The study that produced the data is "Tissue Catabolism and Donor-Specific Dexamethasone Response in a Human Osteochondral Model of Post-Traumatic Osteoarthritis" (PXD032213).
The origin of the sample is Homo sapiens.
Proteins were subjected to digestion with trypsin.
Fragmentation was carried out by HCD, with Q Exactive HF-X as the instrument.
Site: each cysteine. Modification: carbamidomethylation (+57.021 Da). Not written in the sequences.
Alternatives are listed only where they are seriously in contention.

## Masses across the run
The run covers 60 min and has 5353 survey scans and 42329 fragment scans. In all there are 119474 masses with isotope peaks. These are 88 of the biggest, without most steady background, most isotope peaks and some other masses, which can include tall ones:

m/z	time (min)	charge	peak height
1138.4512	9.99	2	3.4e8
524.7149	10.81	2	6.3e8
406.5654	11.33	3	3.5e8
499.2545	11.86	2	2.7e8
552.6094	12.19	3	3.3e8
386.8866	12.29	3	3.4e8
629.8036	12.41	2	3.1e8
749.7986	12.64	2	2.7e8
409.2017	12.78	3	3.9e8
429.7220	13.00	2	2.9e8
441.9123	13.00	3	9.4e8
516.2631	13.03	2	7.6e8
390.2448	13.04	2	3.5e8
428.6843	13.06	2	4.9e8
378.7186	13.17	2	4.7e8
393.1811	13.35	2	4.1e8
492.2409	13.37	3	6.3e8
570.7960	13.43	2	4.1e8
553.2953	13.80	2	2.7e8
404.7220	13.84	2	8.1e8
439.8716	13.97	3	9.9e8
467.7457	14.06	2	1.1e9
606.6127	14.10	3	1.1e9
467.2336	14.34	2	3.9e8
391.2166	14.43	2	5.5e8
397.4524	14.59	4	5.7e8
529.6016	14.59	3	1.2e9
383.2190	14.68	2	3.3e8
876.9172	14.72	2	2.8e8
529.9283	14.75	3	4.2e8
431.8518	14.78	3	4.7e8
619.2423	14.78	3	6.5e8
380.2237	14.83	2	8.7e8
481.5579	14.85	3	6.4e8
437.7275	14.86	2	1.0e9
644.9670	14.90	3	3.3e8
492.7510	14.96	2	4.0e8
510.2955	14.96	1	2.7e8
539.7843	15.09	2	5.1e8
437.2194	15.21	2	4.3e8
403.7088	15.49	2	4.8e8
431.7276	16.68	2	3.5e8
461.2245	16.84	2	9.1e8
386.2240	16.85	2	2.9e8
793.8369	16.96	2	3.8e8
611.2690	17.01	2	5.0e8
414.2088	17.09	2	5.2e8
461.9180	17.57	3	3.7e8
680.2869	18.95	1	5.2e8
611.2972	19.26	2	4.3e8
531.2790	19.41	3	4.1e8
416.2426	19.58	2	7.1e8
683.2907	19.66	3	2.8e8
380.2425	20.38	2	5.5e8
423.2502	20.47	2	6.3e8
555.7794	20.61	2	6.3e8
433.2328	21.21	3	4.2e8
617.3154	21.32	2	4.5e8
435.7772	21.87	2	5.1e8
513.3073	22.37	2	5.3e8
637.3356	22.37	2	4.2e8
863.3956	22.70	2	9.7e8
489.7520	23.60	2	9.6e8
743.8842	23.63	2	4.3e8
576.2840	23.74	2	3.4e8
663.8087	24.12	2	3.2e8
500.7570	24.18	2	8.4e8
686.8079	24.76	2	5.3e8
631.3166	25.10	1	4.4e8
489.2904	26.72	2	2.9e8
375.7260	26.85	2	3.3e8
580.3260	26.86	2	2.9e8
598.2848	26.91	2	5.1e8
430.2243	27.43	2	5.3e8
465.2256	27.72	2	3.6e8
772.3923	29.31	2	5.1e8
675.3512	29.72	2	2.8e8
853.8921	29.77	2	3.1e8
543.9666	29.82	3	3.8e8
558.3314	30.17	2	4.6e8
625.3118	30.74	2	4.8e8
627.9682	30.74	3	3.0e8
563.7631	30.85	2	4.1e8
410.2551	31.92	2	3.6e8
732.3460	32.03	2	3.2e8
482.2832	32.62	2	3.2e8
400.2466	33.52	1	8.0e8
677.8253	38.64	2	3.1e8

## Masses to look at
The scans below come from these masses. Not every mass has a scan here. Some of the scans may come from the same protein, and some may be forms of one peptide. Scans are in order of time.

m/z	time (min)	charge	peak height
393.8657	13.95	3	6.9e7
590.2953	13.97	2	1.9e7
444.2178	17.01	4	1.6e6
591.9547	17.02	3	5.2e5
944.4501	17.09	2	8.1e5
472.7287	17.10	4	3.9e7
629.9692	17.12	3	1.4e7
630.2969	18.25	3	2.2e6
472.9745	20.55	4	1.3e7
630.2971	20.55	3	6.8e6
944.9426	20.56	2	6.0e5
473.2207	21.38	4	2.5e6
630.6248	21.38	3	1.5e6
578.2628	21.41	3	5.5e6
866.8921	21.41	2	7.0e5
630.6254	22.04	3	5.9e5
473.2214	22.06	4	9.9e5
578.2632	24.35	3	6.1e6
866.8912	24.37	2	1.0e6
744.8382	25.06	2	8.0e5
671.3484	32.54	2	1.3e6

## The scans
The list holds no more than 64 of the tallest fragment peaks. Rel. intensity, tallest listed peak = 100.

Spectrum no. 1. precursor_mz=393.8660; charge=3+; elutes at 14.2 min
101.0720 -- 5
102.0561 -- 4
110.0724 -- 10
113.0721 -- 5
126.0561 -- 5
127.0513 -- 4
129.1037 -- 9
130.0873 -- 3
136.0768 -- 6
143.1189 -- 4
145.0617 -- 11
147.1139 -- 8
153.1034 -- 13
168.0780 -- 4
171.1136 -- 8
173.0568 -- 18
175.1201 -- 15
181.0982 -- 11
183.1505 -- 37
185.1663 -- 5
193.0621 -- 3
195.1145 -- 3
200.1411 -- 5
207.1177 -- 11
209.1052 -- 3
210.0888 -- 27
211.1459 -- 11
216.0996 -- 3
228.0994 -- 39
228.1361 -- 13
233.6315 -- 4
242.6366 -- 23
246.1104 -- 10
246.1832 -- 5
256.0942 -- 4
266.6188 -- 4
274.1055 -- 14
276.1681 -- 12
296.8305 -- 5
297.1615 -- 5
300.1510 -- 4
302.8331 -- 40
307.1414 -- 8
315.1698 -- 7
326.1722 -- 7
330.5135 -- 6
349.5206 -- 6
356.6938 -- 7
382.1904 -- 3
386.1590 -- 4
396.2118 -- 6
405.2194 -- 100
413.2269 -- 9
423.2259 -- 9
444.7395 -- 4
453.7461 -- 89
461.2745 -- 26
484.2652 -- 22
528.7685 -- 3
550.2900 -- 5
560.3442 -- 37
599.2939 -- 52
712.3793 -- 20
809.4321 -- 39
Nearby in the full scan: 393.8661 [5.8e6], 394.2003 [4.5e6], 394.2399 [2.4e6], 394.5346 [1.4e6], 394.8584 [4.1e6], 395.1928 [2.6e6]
First choice: DGTPPIDAHTR (confidence 99%)
Peak identities:
101.0720 -- 5 (unassigned)
102.0561 -- 4 (unassigned)
110.0724 -- 10 (H immonium)
113.0721 -- 5 (unassigned)
126.0561 -- 5 (unassigned)
127.0513 -- 4 (unassigned)
129.1037 -- 9 (unassigned)
130.0873 -- 3 (unassigned)
136.0768 -- 6 (unassigned)
143.1189 -- 4 (unassigned)
145.0617 -- 11 (a2)
147.1139 -- 8 (unassigned)
153.1034 -- 13 (unassigned)
168.0780 -- 4 (unassigned)
171.1136 -- 8 (unassigned)
173.0568 -- 18 (b2)
175.1201 -- 15 (y1)
181.0982 -- 11 (unassigned)
183.1505 -- 37 (internal-PI-CO)
185.1663 -- 5 (unassigned)
193.0621 -- 3 (unassigned)
195.1145 -- 3 (internal-PP)
200.1411 -- 5 (unassigned)
207.1177 -- 11 (y3^2+)
209.1052 -- 3 (internal-AH)
210.0888 -- 27 (unassigned)
211.1459 -- 11 (internal-PI)
216.0996 -- 3 (unassigned)
228.0994 -- 39 (unassigned)
228.1361 -- 13 (unassigned)
233.6315 -- 4 (y4-H2O^2+)
242.6366 -- 23 (y4^2+)
246.1104 -- 10 (a3)
246.1832 -- 5 (unassigned)
256.0942 -- 4 (b3-H2O)
266.6188 -- 4 (unassigned)
274.1055 -- 14 (b3)
276.1681 -- 12 (y2)
296.8305 -- 5 (unassigned)
297.1615 -- 5 (unassigned)
300.1510 -- 4 (y5^2+)
302.8331 -- 40 (y8^3+)
307.1414 -- 8 (unassigned)
315.1698 -- 7 (unassigned)
326.1722 -- 7 (internal-PID)
330.5135 -- 6 (unassigned)
349.5206 -- 6 (unassigned)
356.6938 -- 7 (y6^2+)
382.1904 -- 3 (unassigned)
386.1590 -- 4 (unassigned)
396.2118 -- 6 (y7-H2O^2+)
405.2194 -- 100 (y7^2+)
413.2269 -- 9 (y3)
423.2259 -- 9 (internal-PPID)
444.7395 -- 4 (y8-H2O^2+)
453.7461 -- 89 (y8^2+)
461.2745 -- 26 (unassigned)
484.2652 -- 22 (y4)
528.7685 -- 3 (unassigned)
550.2900 -- 5 (unassigned)
560.3442 -- 37 (unassigned)
599.2939 -- 52 (y5)
712.3793 -- 20 (y6)
809.4321 -- 39 (y7)

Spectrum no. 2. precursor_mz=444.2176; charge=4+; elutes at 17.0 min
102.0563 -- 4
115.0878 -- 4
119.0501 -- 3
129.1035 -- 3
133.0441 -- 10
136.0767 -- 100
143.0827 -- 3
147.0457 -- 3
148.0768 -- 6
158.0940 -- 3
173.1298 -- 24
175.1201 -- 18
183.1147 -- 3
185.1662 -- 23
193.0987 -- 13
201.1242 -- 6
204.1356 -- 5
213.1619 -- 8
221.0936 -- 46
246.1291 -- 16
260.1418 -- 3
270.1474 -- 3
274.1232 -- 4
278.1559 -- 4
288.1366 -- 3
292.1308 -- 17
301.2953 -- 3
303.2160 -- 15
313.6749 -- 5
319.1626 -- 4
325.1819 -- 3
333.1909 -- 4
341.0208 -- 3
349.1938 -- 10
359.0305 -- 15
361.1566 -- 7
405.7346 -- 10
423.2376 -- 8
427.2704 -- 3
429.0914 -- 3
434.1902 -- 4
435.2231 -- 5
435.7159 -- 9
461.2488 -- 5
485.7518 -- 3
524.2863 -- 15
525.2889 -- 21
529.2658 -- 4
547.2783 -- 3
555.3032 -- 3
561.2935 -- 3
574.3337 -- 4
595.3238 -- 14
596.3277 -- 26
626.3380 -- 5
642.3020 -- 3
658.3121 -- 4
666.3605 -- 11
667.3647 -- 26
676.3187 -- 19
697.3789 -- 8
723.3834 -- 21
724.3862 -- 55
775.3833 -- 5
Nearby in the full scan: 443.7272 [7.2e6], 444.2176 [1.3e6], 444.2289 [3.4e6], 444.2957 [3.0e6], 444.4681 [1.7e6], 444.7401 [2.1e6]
First choice: SLCIENSCIAAHDKR (confidence 99%)
Peak identities:
102.0563 -- 4 (E immonium)
115.0878 -- 4 (unassigned)
119.0501 -- 3 (unassigned)
129.1035 -- 3 (unassigned)
133.0441 -- 10 (C(cam) immonium)
136.0767 -- 100 (unassigned)
143.0827 -- 3 (unassigned)
147.0457 -- 3 (unassigned)
148.0768 -- 6 (unassigned)
158.0940 -- 3 (y1-NH3)
173.1298 -- 24 (a2)
175.1201 -- 18 (y1)
183.1147 -- 3 (b2-H2O)
185.1662 -- 23 (unassigned)
193.0987 -- 13 (unassigned)
201.1242 -- 6 (b2)
204.1356 -- 5 (unassigned)
213.1619 -- 8 (unassigned)
221.0936 -- 46 (unassigned)
246.1291 -- 16 (unassigned)
260.1418 -- 3 (unassigned)
270.1474 -- 3 (unassigned)
274.1232 -- 4 (unassigned)
278.1559 -- 4 (y4^2+)
288.1366 -- 3 (unassigned)
292.1308 -- 17 (unassigned)
301.2953 -- 3 (unassigned)
303.2160 -- 15 (y2)
313.6749 -- 5 (y5^2+)
319.1626 -- 4 (unassigned)
325.1819 -- 3 (unassigned)
333.1909 -- 4 (unassigned)
341.0208 -- 3 (unassigned)
349.1938 -- 10 (y6^2+)
359.0305 -- 15 (unassigned)
361.1566 -- 7 (b3)
405.7346 -- 10 (y7^2+)
423.2376 -- 8 (unassigned)
427.2704 -- 3 (unassigned)
429.0914 -- 3 (unassigned)
434.1902 -- 4 (unassigned)
435.2231 -- 5 (unassigned)
435.7159 -- 9 (unassigned)
461.2488 -- 5 (unassigned)
485.7518 -- 3 (y8^2+)
524.2863 -- 15 (unassigned)
525.2889 -- 21 (unassigned)
529.2658 -- 4 (y9^2+)
547.2783 -- 3 (unassigned)
555.3032 -- 3 (y4)
561.2935 -- 3 (unassigned)
574.3337 -- 4 (unassigned)
595.3238 -- 14 (unassigned)
596.3277 -- 26 (unassigned)
626.3380 -- 5 (y5)
642.3020 -- 3 (y11-NH3^2+)
658.3121 -- 4 (unassigned)
666.3605 -- 11 (unassigned)
667.3647 -- 26 (unassigned)
676.3187 -- 19 (unassigned)
697.3789 -- 8 (y6)
723.3834 -- 21 (unassigned)
724.3862 -- 55 (unassigned)
775.3833 -- 5 (unassigned)

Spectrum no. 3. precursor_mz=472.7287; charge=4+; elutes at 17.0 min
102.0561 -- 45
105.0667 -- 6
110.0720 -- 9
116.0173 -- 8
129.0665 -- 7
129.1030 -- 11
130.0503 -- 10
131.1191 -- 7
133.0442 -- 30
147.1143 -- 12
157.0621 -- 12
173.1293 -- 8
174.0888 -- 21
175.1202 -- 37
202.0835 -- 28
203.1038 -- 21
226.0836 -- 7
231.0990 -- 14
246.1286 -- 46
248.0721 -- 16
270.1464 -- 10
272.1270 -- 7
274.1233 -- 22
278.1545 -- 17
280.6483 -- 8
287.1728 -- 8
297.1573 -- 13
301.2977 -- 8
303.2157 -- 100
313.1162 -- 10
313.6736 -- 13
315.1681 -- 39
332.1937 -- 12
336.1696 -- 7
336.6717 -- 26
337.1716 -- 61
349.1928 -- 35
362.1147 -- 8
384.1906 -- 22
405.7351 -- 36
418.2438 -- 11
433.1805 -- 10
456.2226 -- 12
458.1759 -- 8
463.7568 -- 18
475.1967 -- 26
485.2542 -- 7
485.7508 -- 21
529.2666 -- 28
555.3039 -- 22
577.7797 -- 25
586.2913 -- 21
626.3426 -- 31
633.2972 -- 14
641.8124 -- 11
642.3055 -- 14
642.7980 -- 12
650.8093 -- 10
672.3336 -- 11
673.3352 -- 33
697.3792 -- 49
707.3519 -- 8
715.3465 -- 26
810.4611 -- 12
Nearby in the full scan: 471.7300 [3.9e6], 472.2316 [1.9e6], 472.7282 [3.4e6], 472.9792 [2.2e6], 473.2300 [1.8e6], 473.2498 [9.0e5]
Against scan 2, this peptide measures about 114.04 Da heavier. Recurring here: scan 2's y4^2+, y5, y5^2+, y6, y6^2+, y7^2+, y8^2+ and y9^2+. Moved by the same mass: scan 2's b2 to 315.1681 (b3 here), b3 to 475.1967 (b4 here).
First choice: NSLCIENSCIAAHDKR (confidence 99%)
Peak identities:
102.0561 -- 45 (E immonium)
105.0667 -- 6 (unassigned)
110.0720 -- 9 (H immonium)
116.0173 -- 8 (unassigned)
129.0665 -- 7 (unassigned)
129.1030 -- 11 (unassigned)
130.0503 -- 10 (unassigned)
131.1191 -- 7 (unassigned)
133.0442 -- 30 (C(cam) immonium)
147.1143 -- 12 (unassigned)
157.0621 -- 12 (unassigned)
173.1293 -- 8 (unassigned)
174.0888 -- 21 (a2)
175.1202 -- 37 (y1)
202.0835 -- 28 (b2)
203.1038 -- 21 (unassigned)
226.0836 -- 7 (unassigned)
231.0990 -- 14 (unassigned)
246.1286 -- 46 (internal-LC-CO)
248.0721 -- 16 (internal-SC)
270.1464 -- 10 (unassigned)
272.1270 -- 7 (unassigned)
274.1233 -- 22 (internal-LC)
278.1545 -- 17 (y4^2+)
280.6483 -- 8 (unassigned)
287.1728 -- 8 (a3)
297.1573 -- 13 (b3-H2O)
301.2977 -- 8 (unassigned)
303.2157 -- 100 (y2)
313.1162 -- 10 (unassigned)
313.6736 -- 13 (y5^2+)
315.1681 -- 39 (b3)
332.1937 -- 12 (unassigned)
336.1696 -- 7 (unassigned)
336.6717 -- 26 (unassigned)
337.1716 -- 61 (unassigned)
349.1928 -- 35 (y6^2+)
362.1147 -- 8 (internal-NSC)
384.1906 -- 22 (unassigned)
405.7351 -- 36 (y7^2+)
418.2438 -- 11 (y3)
433.1805 -- 10 (unassigned)
456.2226 -- 12 (unassigned)
458.1759 -- 8 (b4-NH3)
463.7568 -- 18 (unassigned)
475.1967 -- 26 (b4)
485.2542 -- 7 (unassigned)
485.7508 -- 21 (y8^2+)
529.2666 -- 28 (y9^2+)
555.3039 -- 22 (y4)
577.7797 -- 25 (y10-NH3^2+)
586.2913 -- 21 (y10^2+)
626.3426 -- 31 (y5)
633.2972 -- 14 (unassigned)
641.8124 -- 11 (unassigned)
642.3055 -- 14 (unassigned)
642.7980 -- 12 (unassigned)
650.8093 -- 10 (y11^2+)
672.3336 -- 11 (unassigned)
673.3352 -- 33 (unassigned)
697.3792 -- 49 (y6)
707.3519 -- 8 (y12^2+)
715.3465 -- 26 (unassigned)
810.4611 -- 12 (y7)

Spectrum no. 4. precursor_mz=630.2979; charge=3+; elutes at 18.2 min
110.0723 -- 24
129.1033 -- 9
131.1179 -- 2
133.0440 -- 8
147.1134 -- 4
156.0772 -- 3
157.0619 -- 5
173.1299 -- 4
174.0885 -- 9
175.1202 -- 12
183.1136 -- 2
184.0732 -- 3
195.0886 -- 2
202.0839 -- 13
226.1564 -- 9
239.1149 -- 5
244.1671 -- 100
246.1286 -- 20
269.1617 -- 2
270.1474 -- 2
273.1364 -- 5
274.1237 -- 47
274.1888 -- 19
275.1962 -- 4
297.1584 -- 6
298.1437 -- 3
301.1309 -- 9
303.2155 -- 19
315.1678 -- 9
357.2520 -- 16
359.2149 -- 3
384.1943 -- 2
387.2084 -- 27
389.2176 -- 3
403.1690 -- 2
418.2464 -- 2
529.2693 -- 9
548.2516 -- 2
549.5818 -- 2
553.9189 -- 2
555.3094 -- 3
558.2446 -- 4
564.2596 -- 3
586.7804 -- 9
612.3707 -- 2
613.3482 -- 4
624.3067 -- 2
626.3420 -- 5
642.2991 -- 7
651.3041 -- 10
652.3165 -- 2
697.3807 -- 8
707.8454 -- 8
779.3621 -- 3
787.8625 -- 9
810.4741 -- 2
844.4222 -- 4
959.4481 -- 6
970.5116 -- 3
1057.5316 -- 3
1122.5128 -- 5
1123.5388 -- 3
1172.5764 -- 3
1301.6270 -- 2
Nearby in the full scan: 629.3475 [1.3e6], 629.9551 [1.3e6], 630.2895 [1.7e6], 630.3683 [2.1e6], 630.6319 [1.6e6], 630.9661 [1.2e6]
Compared with scan 3, this peptide measures about 0.99 Da heavier. Shared peaks include that scan's y1, y2, y3, y4, y5, y6, y7 and y9^2+. Moved by the same mass, divided by the ion's charge: that scan's y10^2+ to 586.7804, y11^2+ to 651.3041, y12^2+ to 707.8454.
First choice: NSLCIEN[Deamidated]SCIAAHDKR (confidence 99%)
Peak identities:
110.0723 -- 24 (H immonium)
129.1033 -- 9 (unassigned)
131.1179 -- 2 (unassigned)
133.0440 -- 8 (C(cam) immonium)
147.1134 -- 4 (unassigned)
156.0772 -- 3 (unassigned)
157.0619 -- 5 (unassigned)
173.1299 -- 4 (unassigned)
174.0885 -- 9 (a2)
175.1202 -- 12 (y1)
183.1136 -- 2 (unassigned)
184.0732 -- 3 (b2-H2O)
195.0886 -- 2 (unassigned)
202.0839 -- 13 (b2)
226.1564 -- 9 (unassigned)
239.1149 -- 5 (unassigned)
244.1671 -- 100 (unassigned)
246.1286 -- 20 (unassigned)
269.1617 -- 2 (unassigned)
270.1474 -- 2 (unassigned)
273.1364 -- 5 (unassigned)
274.1237 -- 47 (unassigned)
274.1888 -- 19 (unassigned)
275.1962 -- 4 (unassigned)
297.1584 -- 6 (b3-H2O)
298.1437 -- 3 (b3-NH3)
301.1309 -- 9 (unassigned)
303.2155 -- 19 (y2)
315.1678 -- 9 (b3)
357.2520 -- 16 (unassigned)
359.2149 -- 3 (unassigned)
384.1943 -- 2 (unassigned)
387.2084 -- 27 (internal-LCI)
389.2176 -- 3 (unassigned)
403.1690 -- 2 (internal-CIE)
418.2464 -- 2 (y3)
529.2693 -- 9 (y9^2+)
548.2516 -- 2 (unassigned)
549.5818 -- 2 (unassigned)
553.9189 -- 2 (unassigned)
555.3094 -- 3 (y4)
558.2446 -- 4 (unassigned)
564.2596 -- 3 (unassigned)
586.7804 -- 9 (y10^2+)
612.3707 -- 2 (unassigned)
613.3482 -- 4 (unassigned)
624.3067 -- 2 (unassigned)
626.3420 -- 5 (y5)
642.2991 -- 7 (y11-H2O^2+)
651.3041 -- 10 (y11^2+)
652.3165 -- 2 (unassigned)
697.3807 -- 8 (y6)
707.8454 -- 8 (y12^2+)
779.3621 -- 3 (unassigned)
787.8625 -- 9 (y13^2+)
810.4741 -- 2 (y7)
844.4222 -- 4 (unassigned)
959.4481 -- 6 (unassigned)
970.5116 -- 3 (unassigned)
1057.5316 -- 3 (y9)
1122.5128 -- 5 (unassigned)
1123.5388 -- 3 (unassigned)
1172.5764 -- 3 (unassigned)
1301.6270 -- 2 (unassigned)

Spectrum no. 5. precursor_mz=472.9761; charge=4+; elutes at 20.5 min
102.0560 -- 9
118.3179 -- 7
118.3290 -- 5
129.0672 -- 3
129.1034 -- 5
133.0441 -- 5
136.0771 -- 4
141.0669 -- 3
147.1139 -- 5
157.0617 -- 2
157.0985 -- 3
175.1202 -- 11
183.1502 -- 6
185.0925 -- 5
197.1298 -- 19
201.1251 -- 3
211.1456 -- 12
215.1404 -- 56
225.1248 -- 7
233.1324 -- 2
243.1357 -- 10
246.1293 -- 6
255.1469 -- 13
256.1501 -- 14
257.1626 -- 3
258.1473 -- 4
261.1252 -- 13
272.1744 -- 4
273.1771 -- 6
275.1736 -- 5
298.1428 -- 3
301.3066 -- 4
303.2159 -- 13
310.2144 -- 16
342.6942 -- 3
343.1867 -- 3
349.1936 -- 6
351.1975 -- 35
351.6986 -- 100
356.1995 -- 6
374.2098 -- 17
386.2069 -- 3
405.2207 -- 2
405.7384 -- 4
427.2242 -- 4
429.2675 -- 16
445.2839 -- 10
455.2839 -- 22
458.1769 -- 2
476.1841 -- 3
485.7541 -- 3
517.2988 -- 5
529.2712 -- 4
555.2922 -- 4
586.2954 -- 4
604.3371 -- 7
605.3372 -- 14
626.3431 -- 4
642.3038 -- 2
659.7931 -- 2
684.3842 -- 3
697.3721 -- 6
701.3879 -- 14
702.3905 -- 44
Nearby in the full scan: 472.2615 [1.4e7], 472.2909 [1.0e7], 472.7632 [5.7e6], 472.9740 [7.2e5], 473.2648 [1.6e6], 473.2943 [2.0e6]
Same neutral mass as scan 4, in a different charge state, but 2 min later. A modification may sit on another residue here, which would move the fragments between the two sites. Shared peaks include that scan's y1, y2, y5, y6 and y9^2+.
First choice: N[Deamidated]SLCIENSCIAAHDKR (confidence 85%); other (confidence 15%)
Peak identities:
102.0560 -- 9 (E immonium)
118.3179 -- 7 (unassigned)
118.3290 -- 5 (unassigned)
129.0672 -- 3 (unassigned)
129.1034 -- 5 (unassigned)
133.0441 -- 5 (C(cam) immonium)
136.0771 -- 4 (unassigned)
141.0669 -- 3 (unassigned)
147.1139 -- 5 (unassigned)
157.0617 -- 2 (unassigned)
157.0985 -- 3 (unassigned)
175.1202 -- 11 (y1)
183.1502 -- 6 (unassigned)
185.0925 -- 5 (unassigned)
197.1298 -- 19 (unassigned)
201.1251 -- 3 (unassigned)
211.1456 -- 12 (unassigned)
215.1404 -- 56 (unassigned)
225.1248 -- 7 (unassigned)
233.1324 -- 2 (y6^3+)
243.1357 -- 10 (unassigned)
246.1293 -- 6 (unassigned)
255.1469 -- 13 (unassigned)
256.1501 -- 14 (unassigned)
257.1626 -- 3 (unassigned)
258.1473 -- 4 (unassigned)
261.1252 -- 13 (unassigned)
272.1744 -- 4 (unassigned)
273.1771 -- 6 (unassigned)
275.1736 -- 5 (unassigned)
298.1428 -- 3 (b3-H2O)
301.3066 -- 4 (unassigned)
303.2159 -- 13 (y2)
310.2144 -- 16 (unassigned)
342.6942 -- 3 (unassigned)
343.1867 -- 3 (unassigned)
349.1936 -- 6 (y6^2+)
351.1975 -- 35 (unassigned)
351.6986 -- 100 (unassigned)
356.1995 -- 6 (unassigned)
374.2098 -- 17 (unassigned)
386.2069 -- 3 (unassigned)
405.2207 -- 2 (unassigned)
405.7384 -- 4 (y7^2+)
427.2242 -- 4 (unassigned)
429.2675 -- 16 (unassigned)
445.2839 -- 10 (unassigned)
455.2839 -- 22 (unassigned)
458.1769 -- 2 (b4-H2O)
476.1841 -- 3 (b4)
485.7541 -- 3 (y8^2+)
517.2988 -- 5 (unassigned)
529.2712 -- 4 (y9^2+)
555.2922 -- 4 (unassigned)
586.2954 -- 4 (y10^2+)
604.3371 -- 7 (unassigned)
605.3372 -- 14 (unassigned)
626.3431 -- 4 (y5)
642.3038 -- 2 (y11-NH3^2+)
659.7931 -- 2 (unassigned)
684.3842 -- 3 (unassigned)
697.3721 -- 6 (y6)
701.3879 -- 14 (unassigned)
702.3905 -- 44 (unassigned)

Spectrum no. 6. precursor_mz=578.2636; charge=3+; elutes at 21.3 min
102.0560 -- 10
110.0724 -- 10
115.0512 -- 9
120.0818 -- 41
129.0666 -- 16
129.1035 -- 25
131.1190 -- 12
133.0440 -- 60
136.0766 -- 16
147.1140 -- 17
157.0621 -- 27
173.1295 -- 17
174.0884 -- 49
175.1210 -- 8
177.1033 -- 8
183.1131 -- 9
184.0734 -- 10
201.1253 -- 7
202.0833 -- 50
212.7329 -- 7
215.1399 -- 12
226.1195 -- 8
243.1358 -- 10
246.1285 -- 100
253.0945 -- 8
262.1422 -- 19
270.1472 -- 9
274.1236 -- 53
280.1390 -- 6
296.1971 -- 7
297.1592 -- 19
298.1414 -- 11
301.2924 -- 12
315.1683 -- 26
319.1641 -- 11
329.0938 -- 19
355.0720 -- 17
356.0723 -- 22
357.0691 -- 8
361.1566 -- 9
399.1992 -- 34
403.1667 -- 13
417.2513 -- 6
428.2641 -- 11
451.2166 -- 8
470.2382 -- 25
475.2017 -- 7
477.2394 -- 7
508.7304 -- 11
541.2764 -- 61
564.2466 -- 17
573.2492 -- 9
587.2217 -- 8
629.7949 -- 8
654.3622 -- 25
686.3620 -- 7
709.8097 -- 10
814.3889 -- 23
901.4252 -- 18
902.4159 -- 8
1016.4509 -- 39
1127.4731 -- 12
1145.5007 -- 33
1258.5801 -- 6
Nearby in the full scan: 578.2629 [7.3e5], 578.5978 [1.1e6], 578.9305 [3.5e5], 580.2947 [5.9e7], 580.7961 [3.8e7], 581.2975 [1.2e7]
Relative to scan 4, the neutral mass is about 156.10 Da lighter. Shared peaks include that scan's b2 and b3. Moved by the same mass: scan 4's y2 to 147.1140 (y1 here), y3 to 262.1422 (y2 here), y4 to 399.1992 (y3 here), y5 to 470.2382 (y4 here), y6 to 541.2764 (y5 here).
First choice: NSLCIEN[Deamidated]SCIAAHDK (confidence 99%)
Peak identities:
102.0560 -- 10 (E immonium)
110.0724 -- 10 (H immonium)
115.0512 -- 9 (unassigned)
120.0818 -- 41 (unassigned)
129.0666 -- 16 (unassigned)
129.1035 -- 25 (y1-H2O)
131.1190 -- 12 (unassigned)
133.0440 -- 60 (C(cam) immonium)
136.0766 -- 16 (unassigned)
147.1140 -- 17 (y1)
157.0621 -- 27 (unassigned)
173.1295 -- 17 (internal-SL-CO)
174.0884 -- 49 (a2)
175.1210 -- 8 (unassigned)
177.1033 -- 8 (unassigned)
183.1131 -- 9 (internal-SL-H2O)
184.0734 -- 10 (b2-H2O)
201.1253 -- 7 (internal-SL)
202.0833 -- 50 (b2)
212.7329 -- 7 (unassigned)
215.1399 -- 12 (internal-IE-CO)
226.1195 -- 8 (unassigned)
243.1358 -- 10 (internal-IE)
246.1285 -- 100 (internal-LC-CO)
253.0945 -- 8 (internal-HD)
262.1422 -- 19 (y2)
270.1472 -- 9 (unassigned)
274.1236 -- 53 (internal-LC)
280.1390 -- 6 (unassigned)
296.1971 -- 7 (unassigned)
297.1592 -- 19 (b3-H2O)
298.1414 -- 11 (b3-NH3)
301.2924 -- 12 (unassigned)
315.1683 -- 26 (b3)
319.1641 -- 11 (unassigned)
329.0938 -- 19 (unassigned)
355.0720 -- 17 (unassigned)
356.0723 -- 22 (unassigned)
357.0691 -- 8 (unassigned)
361.1566 -- 9 (internal-SLC)
399.1992 -- 34 (y3)
403.1667 -- 13 (internal-CIE)
417.2513 -- 6 (unassigned)
428.2641 -- 11 (unassigned)
451.2166 -- 8 (y8^2+)
470.2382 -- 25 (y4)
475.2017 -- 7 (b4)
477.2394 -- 7 (unassigned)
508.7304 -- 11 (y9^2+)
541.2764 -- 61 (y5)
564.2466 -- 17 (y10-H2O^2+)
573.2492 -- 9 (y10^2+)
587.2217 -- 8 (unassigned)
629.7949 -- 8 (y11^2+)
654.3622 -- 25 (y6)
686.3620 -- 7 (unassigned)
709.8097 -- 10 (y12^2+)
814.3889 -- 23 (y7)
901.4252 -- 18 (y8)
902.4159 -- 8 (unassigned)
1016.4509 -- 39 (y9)
1127.4731 -- 12 (unassigned)
1145.5007 -- 33 (y10)
1258.5801 -- 6 (y11)

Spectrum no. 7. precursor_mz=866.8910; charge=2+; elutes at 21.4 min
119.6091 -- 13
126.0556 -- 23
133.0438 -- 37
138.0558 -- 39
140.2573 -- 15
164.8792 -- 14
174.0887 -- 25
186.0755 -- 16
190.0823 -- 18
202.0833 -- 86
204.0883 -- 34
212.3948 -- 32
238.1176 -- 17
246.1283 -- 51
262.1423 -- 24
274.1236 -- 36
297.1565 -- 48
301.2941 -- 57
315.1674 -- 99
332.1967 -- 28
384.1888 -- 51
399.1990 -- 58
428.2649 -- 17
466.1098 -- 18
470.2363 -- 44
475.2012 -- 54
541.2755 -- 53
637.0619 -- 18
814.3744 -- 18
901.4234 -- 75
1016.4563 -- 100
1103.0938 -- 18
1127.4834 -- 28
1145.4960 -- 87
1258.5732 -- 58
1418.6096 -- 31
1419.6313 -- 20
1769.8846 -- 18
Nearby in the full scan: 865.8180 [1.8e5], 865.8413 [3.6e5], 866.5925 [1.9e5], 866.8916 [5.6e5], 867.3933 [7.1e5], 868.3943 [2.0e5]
The same neutral mass as scan 6, at another charge and at about the same time. The peaks in common include scan 6's y3, y4, y5, y7, y8, y9, y10 and y11.
First choice: NSLCIEN[Deamidated]SCIAAHDK (confidence 99%)
Peak identities:
119.6091 -- 13 (unassigned)
126.0556 -- 23 (unassigned)
133.0438 -- 37 (C(cam) immonium)
138.0558 -- 39 (unassigned)
140.2573 -- 15 (unassigned)
164.8792 -- 14 (unassigned)
174.0887 -- 25 (a2)
186.0755 -- 16 (unassigned)
190.0823 -- 18 (unassigned)
202.0833 -- 86 (b2)
204.0883 -- 34 (unassigned)
212.3948 -- 32 (unassigned)
238.1176 -- 17 (unassigned)
246.1283 -- 51 (internal-LC-CO)
262.1423 -- 24 (y2)
274.1236 -- 36 (internal-LC)
297.1565 -- 48 (b3-H2O)
301.2941 -- 57 (unassigned)
315.1674 -- 99 (b3)
332.1967 -- 28 (unassigned)
384.1888 -- 51 (unassigned)
399.1990 -- 58 (y3)
428.2649 -- 17 (unassigned)
466.1098 -- 18 (unassigned)
470.2363 -- 44 (y4)
475.2012 -- 54 (b4)
541.2755 -- 53 (y5)
637.0619 -- 18 (unassigned)
814.3744 -- 18 (y7)
901.4234 -- 75 (y8)
1016.4563 -- 100 (y9)
1103.0938 -- 18 (unassigned)
1127.4834 -- 28 (y10-H2O)
1145.4960 -- 87 (y10)
1258.5732 -- 58 (y11)
1418.6096 -- 31 (y12)
1419.6313 -- 20 (unassigned)
1769.8846 -- 18 (unassigned)

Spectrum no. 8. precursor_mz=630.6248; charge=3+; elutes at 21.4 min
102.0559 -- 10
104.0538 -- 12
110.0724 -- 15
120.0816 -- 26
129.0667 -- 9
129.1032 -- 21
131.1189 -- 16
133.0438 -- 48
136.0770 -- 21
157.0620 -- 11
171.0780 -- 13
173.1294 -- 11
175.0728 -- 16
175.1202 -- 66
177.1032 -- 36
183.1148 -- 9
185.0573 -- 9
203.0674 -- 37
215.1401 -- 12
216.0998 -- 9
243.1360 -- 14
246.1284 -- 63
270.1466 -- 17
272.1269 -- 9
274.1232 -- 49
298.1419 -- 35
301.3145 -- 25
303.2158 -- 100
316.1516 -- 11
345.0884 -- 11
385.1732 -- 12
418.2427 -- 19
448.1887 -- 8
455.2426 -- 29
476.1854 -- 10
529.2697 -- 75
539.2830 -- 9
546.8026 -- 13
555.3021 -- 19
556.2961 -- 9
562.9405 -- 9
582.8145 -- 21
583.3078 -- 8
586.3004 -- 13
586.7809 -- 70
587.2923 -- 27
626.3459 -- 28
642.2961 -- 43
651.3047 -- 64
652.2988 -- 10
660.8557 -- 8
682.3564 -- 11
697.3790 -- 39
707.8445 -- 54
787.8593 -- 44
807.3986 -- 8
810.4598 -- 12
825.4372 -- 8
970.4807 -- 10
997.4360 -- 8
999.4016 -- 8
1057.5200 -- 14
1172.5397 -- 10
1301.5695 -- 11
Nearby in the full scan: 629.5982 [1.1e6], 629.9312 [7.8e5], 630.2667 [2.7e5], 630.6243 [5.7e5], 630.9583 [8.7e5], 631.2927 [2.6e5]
Against scan 5, the neutral mass is about 0.98 Da heavier. Shared peaks include scan 5's b4, y1, y2, y5, y6 and y9^2+. Moved by the same mass, divided by the ion's charge: that scan's y10^2+ to 586.7809.
First choice: N[Deamidated]SLCIEN[Deamidated]SCIAAHDKR (confidence 98%)
Peak identities:
102.0559 -- 10 (E immonium)
104.0538 -- 12 (unassigned)
110.0724 -- 15 (H immonium)
120.0816 -- 26 (unassigned)
129.0667 -- 9 (unassigned)
129.1032 -- 21 (unassigned)
131.1189 -- 16 (unassigned)
133.0438 -- 48 (C(cam) immonium)
136.0770 -- 21 (unassigned)
157.0620 -- 11 (unassigned)
171.0780 -- 13 (unassigned)
173.1294 -- 11 (unassigned)
175.0728 -- 16 (a2)
175.1202 -- 66 (y1)
177.1032 -- 36 (unassigned)
183.1148 -- 9 (unassigned)
185.0573 -- 9 (b2-H2O)
203.0674 -- 37 (b2)
215.1401 -- 12 (internal-IE-CO)
216.0998 -- 9 (unassigned)
243.1360 -- 14 (internal-IE)
246.1284 -- 63 (internal-LC-CO)
270.1466 -- 17 (unassigned)
272.1269 -- 9 (unassigned)
274.1232 -- 49 (internal-LC)
298.1419 -- 35 (b3-H2O)
301.3145 -- 25 (unassigned)
303.2158 -- 100 (y2)
316.1516 -- 11 (b3)
345.0884 -- 11 (unassigned)
385.1732 -- 12 (unassigned)
418.2427 -- 19 (y3)
448.1887 -- 8 (a4)
455.2426 -- 29 (unassigned)
476.1854 -- 10 (b4)
529.2697 -- 75 (y9^2+)
539.2830 -- 9 (unassigned)
546.8026 -- 13 (unassigned)
555.3021 -- 19 (y4)
556.2961 -- 9 (unassigned)
562.9405 -- 9 (unassigned)
582.8145 -- 21 (unassigned)
583.3078 -- 8 (unassigned)
586.3004 -- 13 (unassigned)
586.7809 -- 70 (y10^2+)
587.2923 -- 27 (unassigned)
626.3459 -- 28 (y5)
642.2961 -- 43 (y11-H2O^2+)
651.3047 -- 64 (y11^2+)
652.2988 -- 10 (unassigned)
660.8557 -- 8 (unassigned)
682.3564 -- 11 (unassigned)
697.3790 -- 39 (y6)
707.8445 -- 54 (y12^2+)
787.8593 -- 44 (y13^2+)
807.3986 -- 8 (unassigned)
810.4598 -- 12 (y7)
825.4372 -- 8 (unassigned)
970.4807 -- 10 (unassigned)
997.4360 -- 8 (unassigned)
999.4016 -- 8 (unassigned)
1057.5200 -- 14 (y9)
1172.5397 -- 10 (y10)
1301.5695 -- 11 (unassigned)

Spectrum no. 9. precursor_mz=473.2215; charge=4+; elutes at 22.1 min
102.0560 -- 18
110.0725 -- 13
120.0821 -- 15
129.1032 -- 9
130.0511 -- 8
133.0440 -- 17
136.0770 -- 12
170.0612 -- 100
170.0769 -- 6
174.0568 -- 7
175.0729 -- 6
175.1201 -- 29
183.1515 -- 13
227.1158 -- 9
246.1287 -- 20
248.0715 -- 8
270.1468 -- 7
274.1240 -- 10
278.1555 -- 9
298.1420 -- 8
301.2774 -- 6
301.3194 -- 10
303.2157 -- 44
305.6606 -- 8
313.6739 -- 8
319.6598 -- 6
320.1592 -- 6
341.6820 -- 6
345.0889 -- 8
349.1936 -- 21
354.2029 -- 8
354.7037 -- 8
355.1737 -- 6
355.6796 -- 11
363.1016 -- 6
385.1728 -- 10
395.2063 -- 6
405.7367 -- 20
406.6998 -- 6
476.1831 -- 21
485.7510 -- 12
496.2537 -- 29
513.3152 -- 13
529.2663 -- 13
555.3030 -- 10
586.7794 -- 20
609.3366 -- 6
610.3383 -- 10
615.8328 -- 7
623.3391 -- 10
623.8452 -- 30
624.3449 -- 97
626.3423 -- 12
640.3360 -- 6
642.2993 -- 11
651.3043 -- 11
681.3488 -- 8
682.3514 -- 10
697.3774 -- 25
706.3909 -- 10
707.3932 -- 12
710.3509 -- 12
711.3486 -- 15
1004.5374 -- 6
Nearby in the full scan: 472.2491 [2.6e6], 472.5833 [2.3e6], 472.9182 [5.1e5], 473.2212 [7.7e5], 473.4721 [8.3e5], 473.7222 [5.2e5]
The same neutral mass as scan 8, in a different charge state. Shared peaks include that scan's y1, y2, y4, y5, y6, y9^2+, y10^2+ and y11^2+.
First choice: N[Deamidated]SLCIEN[Deamidated]SCIAAHDKR (confidence 98%)
Peak identities:
102.0560 -- 18 (E immonium)
110.0725 -- 13 (H immonium)
120.0821 -- 15 (unassigned)
129.1032 -- 9 (unassigned)
130.0511 -- 8 (unassigned)
133.0440 -- 17 (C(cam) immonium)
136.0770 -- 12 (unassigned)
170.0612 -- 100 (unassigned)
170.0769 -- 6 (unassigned)
174.0568 -- 7 (unassigned)
175.0729 -- 6 (a2)
175.1201 -- 29 (y1)
183.1515 -- 13 (unassigned)
227.1158 -- 9 (unassigned)
246.1287 -- 20 (unassigned)
248.0715 -- 8 (unassigned)
270.1468 -- 7 (unassigned)
274.1240 -- 10 (unassigned)
278.1555 -- 9 (y4^2+)
298.1420 -- 8 (b3-H2O)
301.2774 -- 6 (unassigned)
301.3194 -- 10 (unassigned)
303.2157 -- 44 (y2)
305.6606 -- 8 (unassigned)
313.6739 -- 8 (y5^2+)
319.6598 -- 6 (unassigned)
320.1592 -- 6 (unassigned)
341.6820 -- 6 (unassigned)
345.0889 -- 8 (internal-N[Deamidated]SC-H2O)
349.1936 -- 21 (y6^2+)
354.2029 -- 8 (unassigned)
354.7037 -- 8 (unassigned)
355.1737 -- 6 (unassigned)
355.6796 -- 11 (unassigned)
363.1016 -- 6 (internal-N[Deamidated]SC)
385.1728 -- 10 (unassigned)
395.2063 -- 6 (unassigned)
405.7367 -- 20 (y7^2+)
406.6998 -- 6 (unassigned)
476.1831 -- 21 (b4)
485.7510 -- 12 (y8^2+)
496.2537 -- 29 (unassigned)
513.3152 -- 13 (unassigned)
529.2663 -- 13 (y9^2+)
555.3030 -- 10 (y4)
586.7794 -- 20 (y10^2+)
609.3366 -- 6 (unassigned)
610.3383 -- 10 (unassigned)
615.8328 -- 7 (unassigned)
623.3391 -- 10 (unassigned)
623.8452 -- 30 (unassigned)
624.3449 -- 97 (unassigned)
626.3423 -- 12 (y5)
640.3360 -- 6 (unassigned)
642.2993 -- 11 (y11-H2O^2+)
651.3043 -- 11 (y11^2+)
681.3488 -- 8 (unassigned)
682.3514 -- 10 (unassigned)
697.3774 -- 25 (y6)
706.3909 -- 10 (unassigned)
707.3932 -- 12 (unassigned)
710.3509 -- 12 (unassigned)
711.3486 -- 15 (unassigned)
1004.5374 -- 6 (unassigned)

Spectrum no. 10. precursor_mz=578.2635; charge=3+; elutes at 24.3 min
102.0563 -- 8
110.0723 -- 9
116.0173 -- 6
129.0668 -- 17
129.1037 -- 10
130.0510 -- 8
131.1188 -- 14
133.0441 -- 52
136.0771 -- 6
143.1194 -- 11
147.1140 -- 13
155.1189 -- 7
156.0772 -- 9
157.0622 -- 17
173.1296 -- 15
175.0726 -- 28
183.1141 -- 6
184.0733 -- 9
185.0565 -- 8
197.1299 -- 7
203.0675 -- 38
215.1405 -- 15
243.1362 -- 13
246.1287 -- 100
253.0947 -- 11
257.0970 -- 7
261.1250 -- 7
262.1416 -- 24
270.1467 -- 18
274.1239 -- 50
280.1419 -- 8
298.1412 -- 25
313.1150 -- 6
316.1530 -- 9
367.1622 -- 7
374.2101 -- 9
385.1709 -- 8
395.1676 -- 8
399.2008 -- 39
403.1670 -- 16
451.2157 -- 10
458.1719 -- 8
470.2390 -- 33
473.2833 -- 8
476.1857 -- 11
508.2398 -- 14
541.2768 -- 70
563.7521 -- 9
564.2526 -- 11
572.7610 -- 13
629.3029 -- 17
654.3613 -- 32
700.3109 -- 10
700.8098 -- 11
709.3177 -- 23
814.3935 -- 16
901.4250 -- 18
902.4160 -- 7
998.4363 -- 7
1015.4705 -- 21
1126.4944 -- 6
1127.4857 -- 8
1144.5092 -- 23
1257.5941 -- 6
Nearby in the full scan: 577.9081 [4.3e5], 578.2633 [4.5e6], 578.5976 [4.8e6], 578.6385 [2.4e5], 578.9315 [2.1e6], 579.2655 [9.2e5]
The same precursor as scan 6, but 3 min later. A modification may sit on another residue here, which would move the fragments between the two sites. Shared peaks include that scan's y2, y3, y4, y5, y6, y7, y8 and y8^2+.
First choice: N[Deamidated]SLCIENSCIAAHDK (confidence 98%)
Peak identities:
102.0563 -- 8 (E immonium)
110.0723 -- 9 (H immonium)
116.0173 -- 6 (unassigned)
129.0668 -- 17 (unassigned)
129.1037 -- 10 (y1-H2O)
130.0510 -- 8 (unassigned)
131.1188 -- 14 (unassigned)
133.0441 -- 52 (C(cam) immonium)
136.0771 -- 6 (unassigned)
143.1194 -- 11 (unassigned)
147.1140 -- 13 (y1)
155.1189 -- 7 (unassigned)
156.0772 -- 9 (unassigned)
157.0622 -- 17 (unassigned)
173.1296 -- 15 (unassigned)
175.0726 -- 28 (a2)
183.1141 -- 6 (unassigned)
184.0733 -- 9 (unassigned)
185.0565 -- 8 (b2-H2O)
197.1299 -- 7 (unassigned)
203.0675 -- 38 (b2)
215.1405 -- 15 (internal-IE-CO)
243.1362 -- 13 (internal-IE)
246.1287 -- 100 (internal-LC-CO)
253.0947 -- 11 (internal-HD)
257.0970 -- 7 (unassigned)
261.1250 -- 7 (unassigned)
262.1416 -- 24 (y2)
270.1467 -- 18 (unassigned)
274.1239 -- 50 (internal-LC)
280.1419 -- 8 (internal-AAH)
298.1412 -- 25 (b3-H2O)
313.1150 -- 6 (unassigned)
316.1530 -- 9 (b3)
367.1622 -- 7 (unassigned)
374.2101 -- 9 (unassigned)
385.1709 -- 8 (unassigned)
395.1676 -- 8 (internal-AAHD)
399.2008 -- 39 (y3)
403.1670 -- 16 (internal-CIE)
451.2157 -- 10 (y8^2+)
458.1719 -- 8 (b4-H2O)
470.2390 -- 33 (y4)
473.2833 -- 8 (unassigned)
476.1857 -- 11 (b4)
508.2398 -- 14 (y9^2+)
541.2768 -- 70 (y5)
563.7521 -- 9 (y10-H2O^2+)
564.2526 -- 11 (y10-NH3^2+)
572.7610 -- 13 (y10^2+)
629.3029 -- 17 (y11^2+)
654.3613 -- 32 (y6)
700.3109 -- 10 (unassigned)
700.8098 -- 11 (y12-NH3^2+)
709.3177 -- 23 (y12^2+)
814.3935 -- 16 (y7)
901.4250 -- 18 (y8)
902.4160 -- 7 (unassigned)
998.4363 -- 7 (y9-NH3)
1015.4705 -- 21 (y9)
1126.4944 -- 6 (y10-H2O)
1127.4857 -- 8 (y10-NH3)
1144.5092 -- 23 (y10)
1257.5941 -- 6 (y11)

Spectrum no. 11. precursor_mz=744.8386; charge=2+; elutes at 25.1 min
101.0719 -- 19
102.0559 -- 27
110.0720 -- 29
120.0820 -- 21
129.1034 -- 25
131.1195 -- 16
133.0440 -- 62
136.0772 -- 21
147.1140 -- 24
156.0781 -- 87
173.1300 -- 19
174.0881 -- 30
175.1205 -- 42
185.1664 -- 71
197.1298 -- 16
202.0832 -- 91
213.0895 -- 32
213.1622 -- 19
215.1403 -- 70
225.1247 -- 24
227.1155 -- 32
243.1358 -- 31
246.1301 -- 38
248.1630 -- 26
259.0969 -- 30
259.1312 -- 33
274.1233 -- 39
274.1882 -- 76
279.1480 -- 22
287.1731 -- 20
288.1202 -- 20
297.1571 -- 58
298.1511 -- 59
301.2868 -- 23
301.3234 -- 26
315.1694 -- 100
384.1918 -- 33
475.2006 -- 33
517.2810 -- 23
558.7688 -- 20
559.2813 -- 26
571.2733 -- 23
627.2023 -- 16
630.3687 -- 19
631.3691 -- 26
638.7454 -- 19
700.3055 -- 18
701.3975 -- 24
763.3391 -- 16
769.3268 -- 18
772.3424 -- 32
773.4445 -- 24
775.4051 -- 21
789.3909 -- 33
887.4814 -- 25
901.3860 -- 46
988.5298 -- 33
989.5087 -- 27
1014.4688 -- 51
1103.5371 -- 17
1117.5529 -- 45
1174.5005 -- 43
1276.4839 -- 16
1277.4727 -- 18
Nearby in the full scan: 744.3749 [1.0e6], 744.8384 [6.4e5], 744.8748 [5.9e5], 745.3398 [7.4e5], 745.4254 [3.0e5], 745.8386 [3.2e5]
Relative to scan 3, the neutral mass is about 399.22 Da lighter. The peaks in common include that scan's b2, b3 and b4. Shifted by that mass: that scan's y4 to 156.0781 (y1 here), y5 to 227.1155 (y2 here), y6 to 298.1511 (y3 here).
First choice: NSLCIENSCIAAH (confidence 99%)
Peak identities:
101.0719 -- 19 (unassigned)
102.0559 -- 27 (E immonium)
110.0720 -- 29 (H immonium)
120.0820 -- 21 (unassigned)
129.1034 -- 25 (unassigned)
131.1195 -- 16 (unassigned)
133.0440 -- 62 (C(cam) immonium)
136.0772 -- 21 (unassigned)
147.1140 -- 24 (unassigned)
156.0781 -- 87 (y1)
173.1300 -- 19 (unassigned)
174.0881 -- 30 (a2)
175.1205 -- 42 (unassigned)
185.1664 -- 71 (unassigned)
197.1298 -- 16 (unassigned)
202.0832 -- 91 (b2)
213.0895 -- 32 (unassigned)
213.1622 -- 19 (unassigned)
215.1403 -- 70 (unassigned)
225.1247 -- 24 (unassigned)
227.1155 -- 32 (y2)
243.1358 -- 31 (unassigned)
246.1301 -- 38 (unassigned)
248.1630 -- 26 (unassigned)
259.0969 -- 30 (unassigned)
259.1312 -- 33 (unassigned)
274.1233 -- 39 (unassigned)
274.1882 -- 76 (unassigned)
279.1480 -- 22 (unassigned)
287.1731 -- 20 (a3)
288.1202 -- 20 (unassigned)
297.1571 -- 58 (b3-H2O)
298.1511 -- 59 (y3)
301.2868 -- 23 (unassigned)
301.3234 -- 26 (unassigned)
315.1694 -- 100 (b3)
384.1918 -- 33 (unassigned)
475.2006 -- 33 (b4)
517.2810 -- 23 (unassigned)
558.7688 -- 20 (unassigned)
559.2813 -- 26 (unassigned)
571.2733 -- 23 (y5)
627.2023 -- 16 (unassigned)
630.3687 -- 19 (unassigned)
631.3691 -- 26 (unassigned)
638.7454 -- 19 (unassigned)
700.3055 -- 18 (b6-NH3)
701.3975 -- 24 (unassigned)
763.3391 -- 16 (unassigned)
769.3268 -- 18 (unassigned)
772.3424 -- 32 (y7)
773.4445 -- 24 (unassigned)
775.4051 -- 21 (unassigned)
789.3909 -- 33 (unassigned)
887.4814 -- 25 (unassigned)
901.3860 -- 46 (y8)
988.5298 -- 33 (unassigned)
989.5087 -- 27 (unassigned)
1014.4688 -- 51 (y9)
1103.5371 -- 17 (unassigned)
1117.5529 -- 45 (unassigned)
1174.5005 -- 43 (y10)
1276.4839 -- 16 (unassigned)
1277.4727 -- 18 (unassigned)

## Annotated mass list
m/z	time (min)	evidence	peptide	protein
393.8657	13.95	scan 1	DGTPPIDAHTR	TGFBI
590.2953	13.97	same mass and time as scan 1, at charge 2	DGTPPIDAHTR	TGFBI
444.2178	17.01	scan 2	SLCIENSCIAAHDKR	TGFBI
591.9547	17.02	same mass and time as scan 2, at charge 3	SLCIENSCIAAHDKR	TGFBI
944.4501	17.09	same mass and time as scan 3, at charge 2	NSLCIENSCIAAHDKR	TGFBI
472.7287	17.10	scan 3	NSLCIENSCIAAHDKR	TGFBI
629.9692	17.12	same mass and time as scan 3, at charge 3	NSLCIENSCIAAHDKR	TGFBI
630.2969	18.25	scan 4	NSLCIEN[Deamidated]SCIAAHDKR	TGFBI
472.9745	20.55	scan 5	N[Deamidated]SLCIENSCIAAHDKR	TGFBI
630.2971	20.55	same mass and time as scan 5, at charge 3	N[Deamidated]SLCIENSCIAAHDKR	TGFBI
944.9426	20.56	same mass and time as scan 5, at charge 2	N[Deamidated]SLCIENSCIAAHDKR	TGFBI
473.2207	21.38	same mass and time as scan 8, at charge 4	N[Deamidated]SLCIEN[Deamidated]SCIAAHDKR	TGFBI
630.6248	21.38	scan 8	N[Deamidated]SLCIEN[Deamidated]SCIAAHDKR	TGFBI
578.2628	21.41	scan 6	NSLCIEN[Deamidated]SCIAAHDK	TGFBI
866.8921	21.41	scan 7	NSLCIEN[Deamidated]SCIAAHDK	TGFBI
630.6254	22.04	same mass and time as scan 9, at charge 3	N[Deamidated]SLCIEN[Deamidated]SCIAAHDKR	TGFBI
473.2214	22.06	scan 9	N[Deamidated]SLCIEN[Deamidated]SCIAAHDKR	TGFBI
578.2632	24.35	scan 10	N[Deamidated]SLCIENSCIAAHDK	TGFBI
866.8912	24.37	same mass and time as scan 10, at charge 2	N[Deamidated]SLCIENSCIAAHDK	TGFBI
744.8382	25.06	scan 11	NSLCIENSCIAAH	TGFBI
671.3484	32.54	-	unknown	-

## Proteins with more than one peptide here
- Scans 1, 2, 3, 4, 5, 6, 7, 8, 9, 10 and 11: 5 peptides of Transforming growth factor-beta-induced protein ig-h3 (TGFBI, Q15582). These scans cover residues 422-432 and 470-485 of its 683 residues.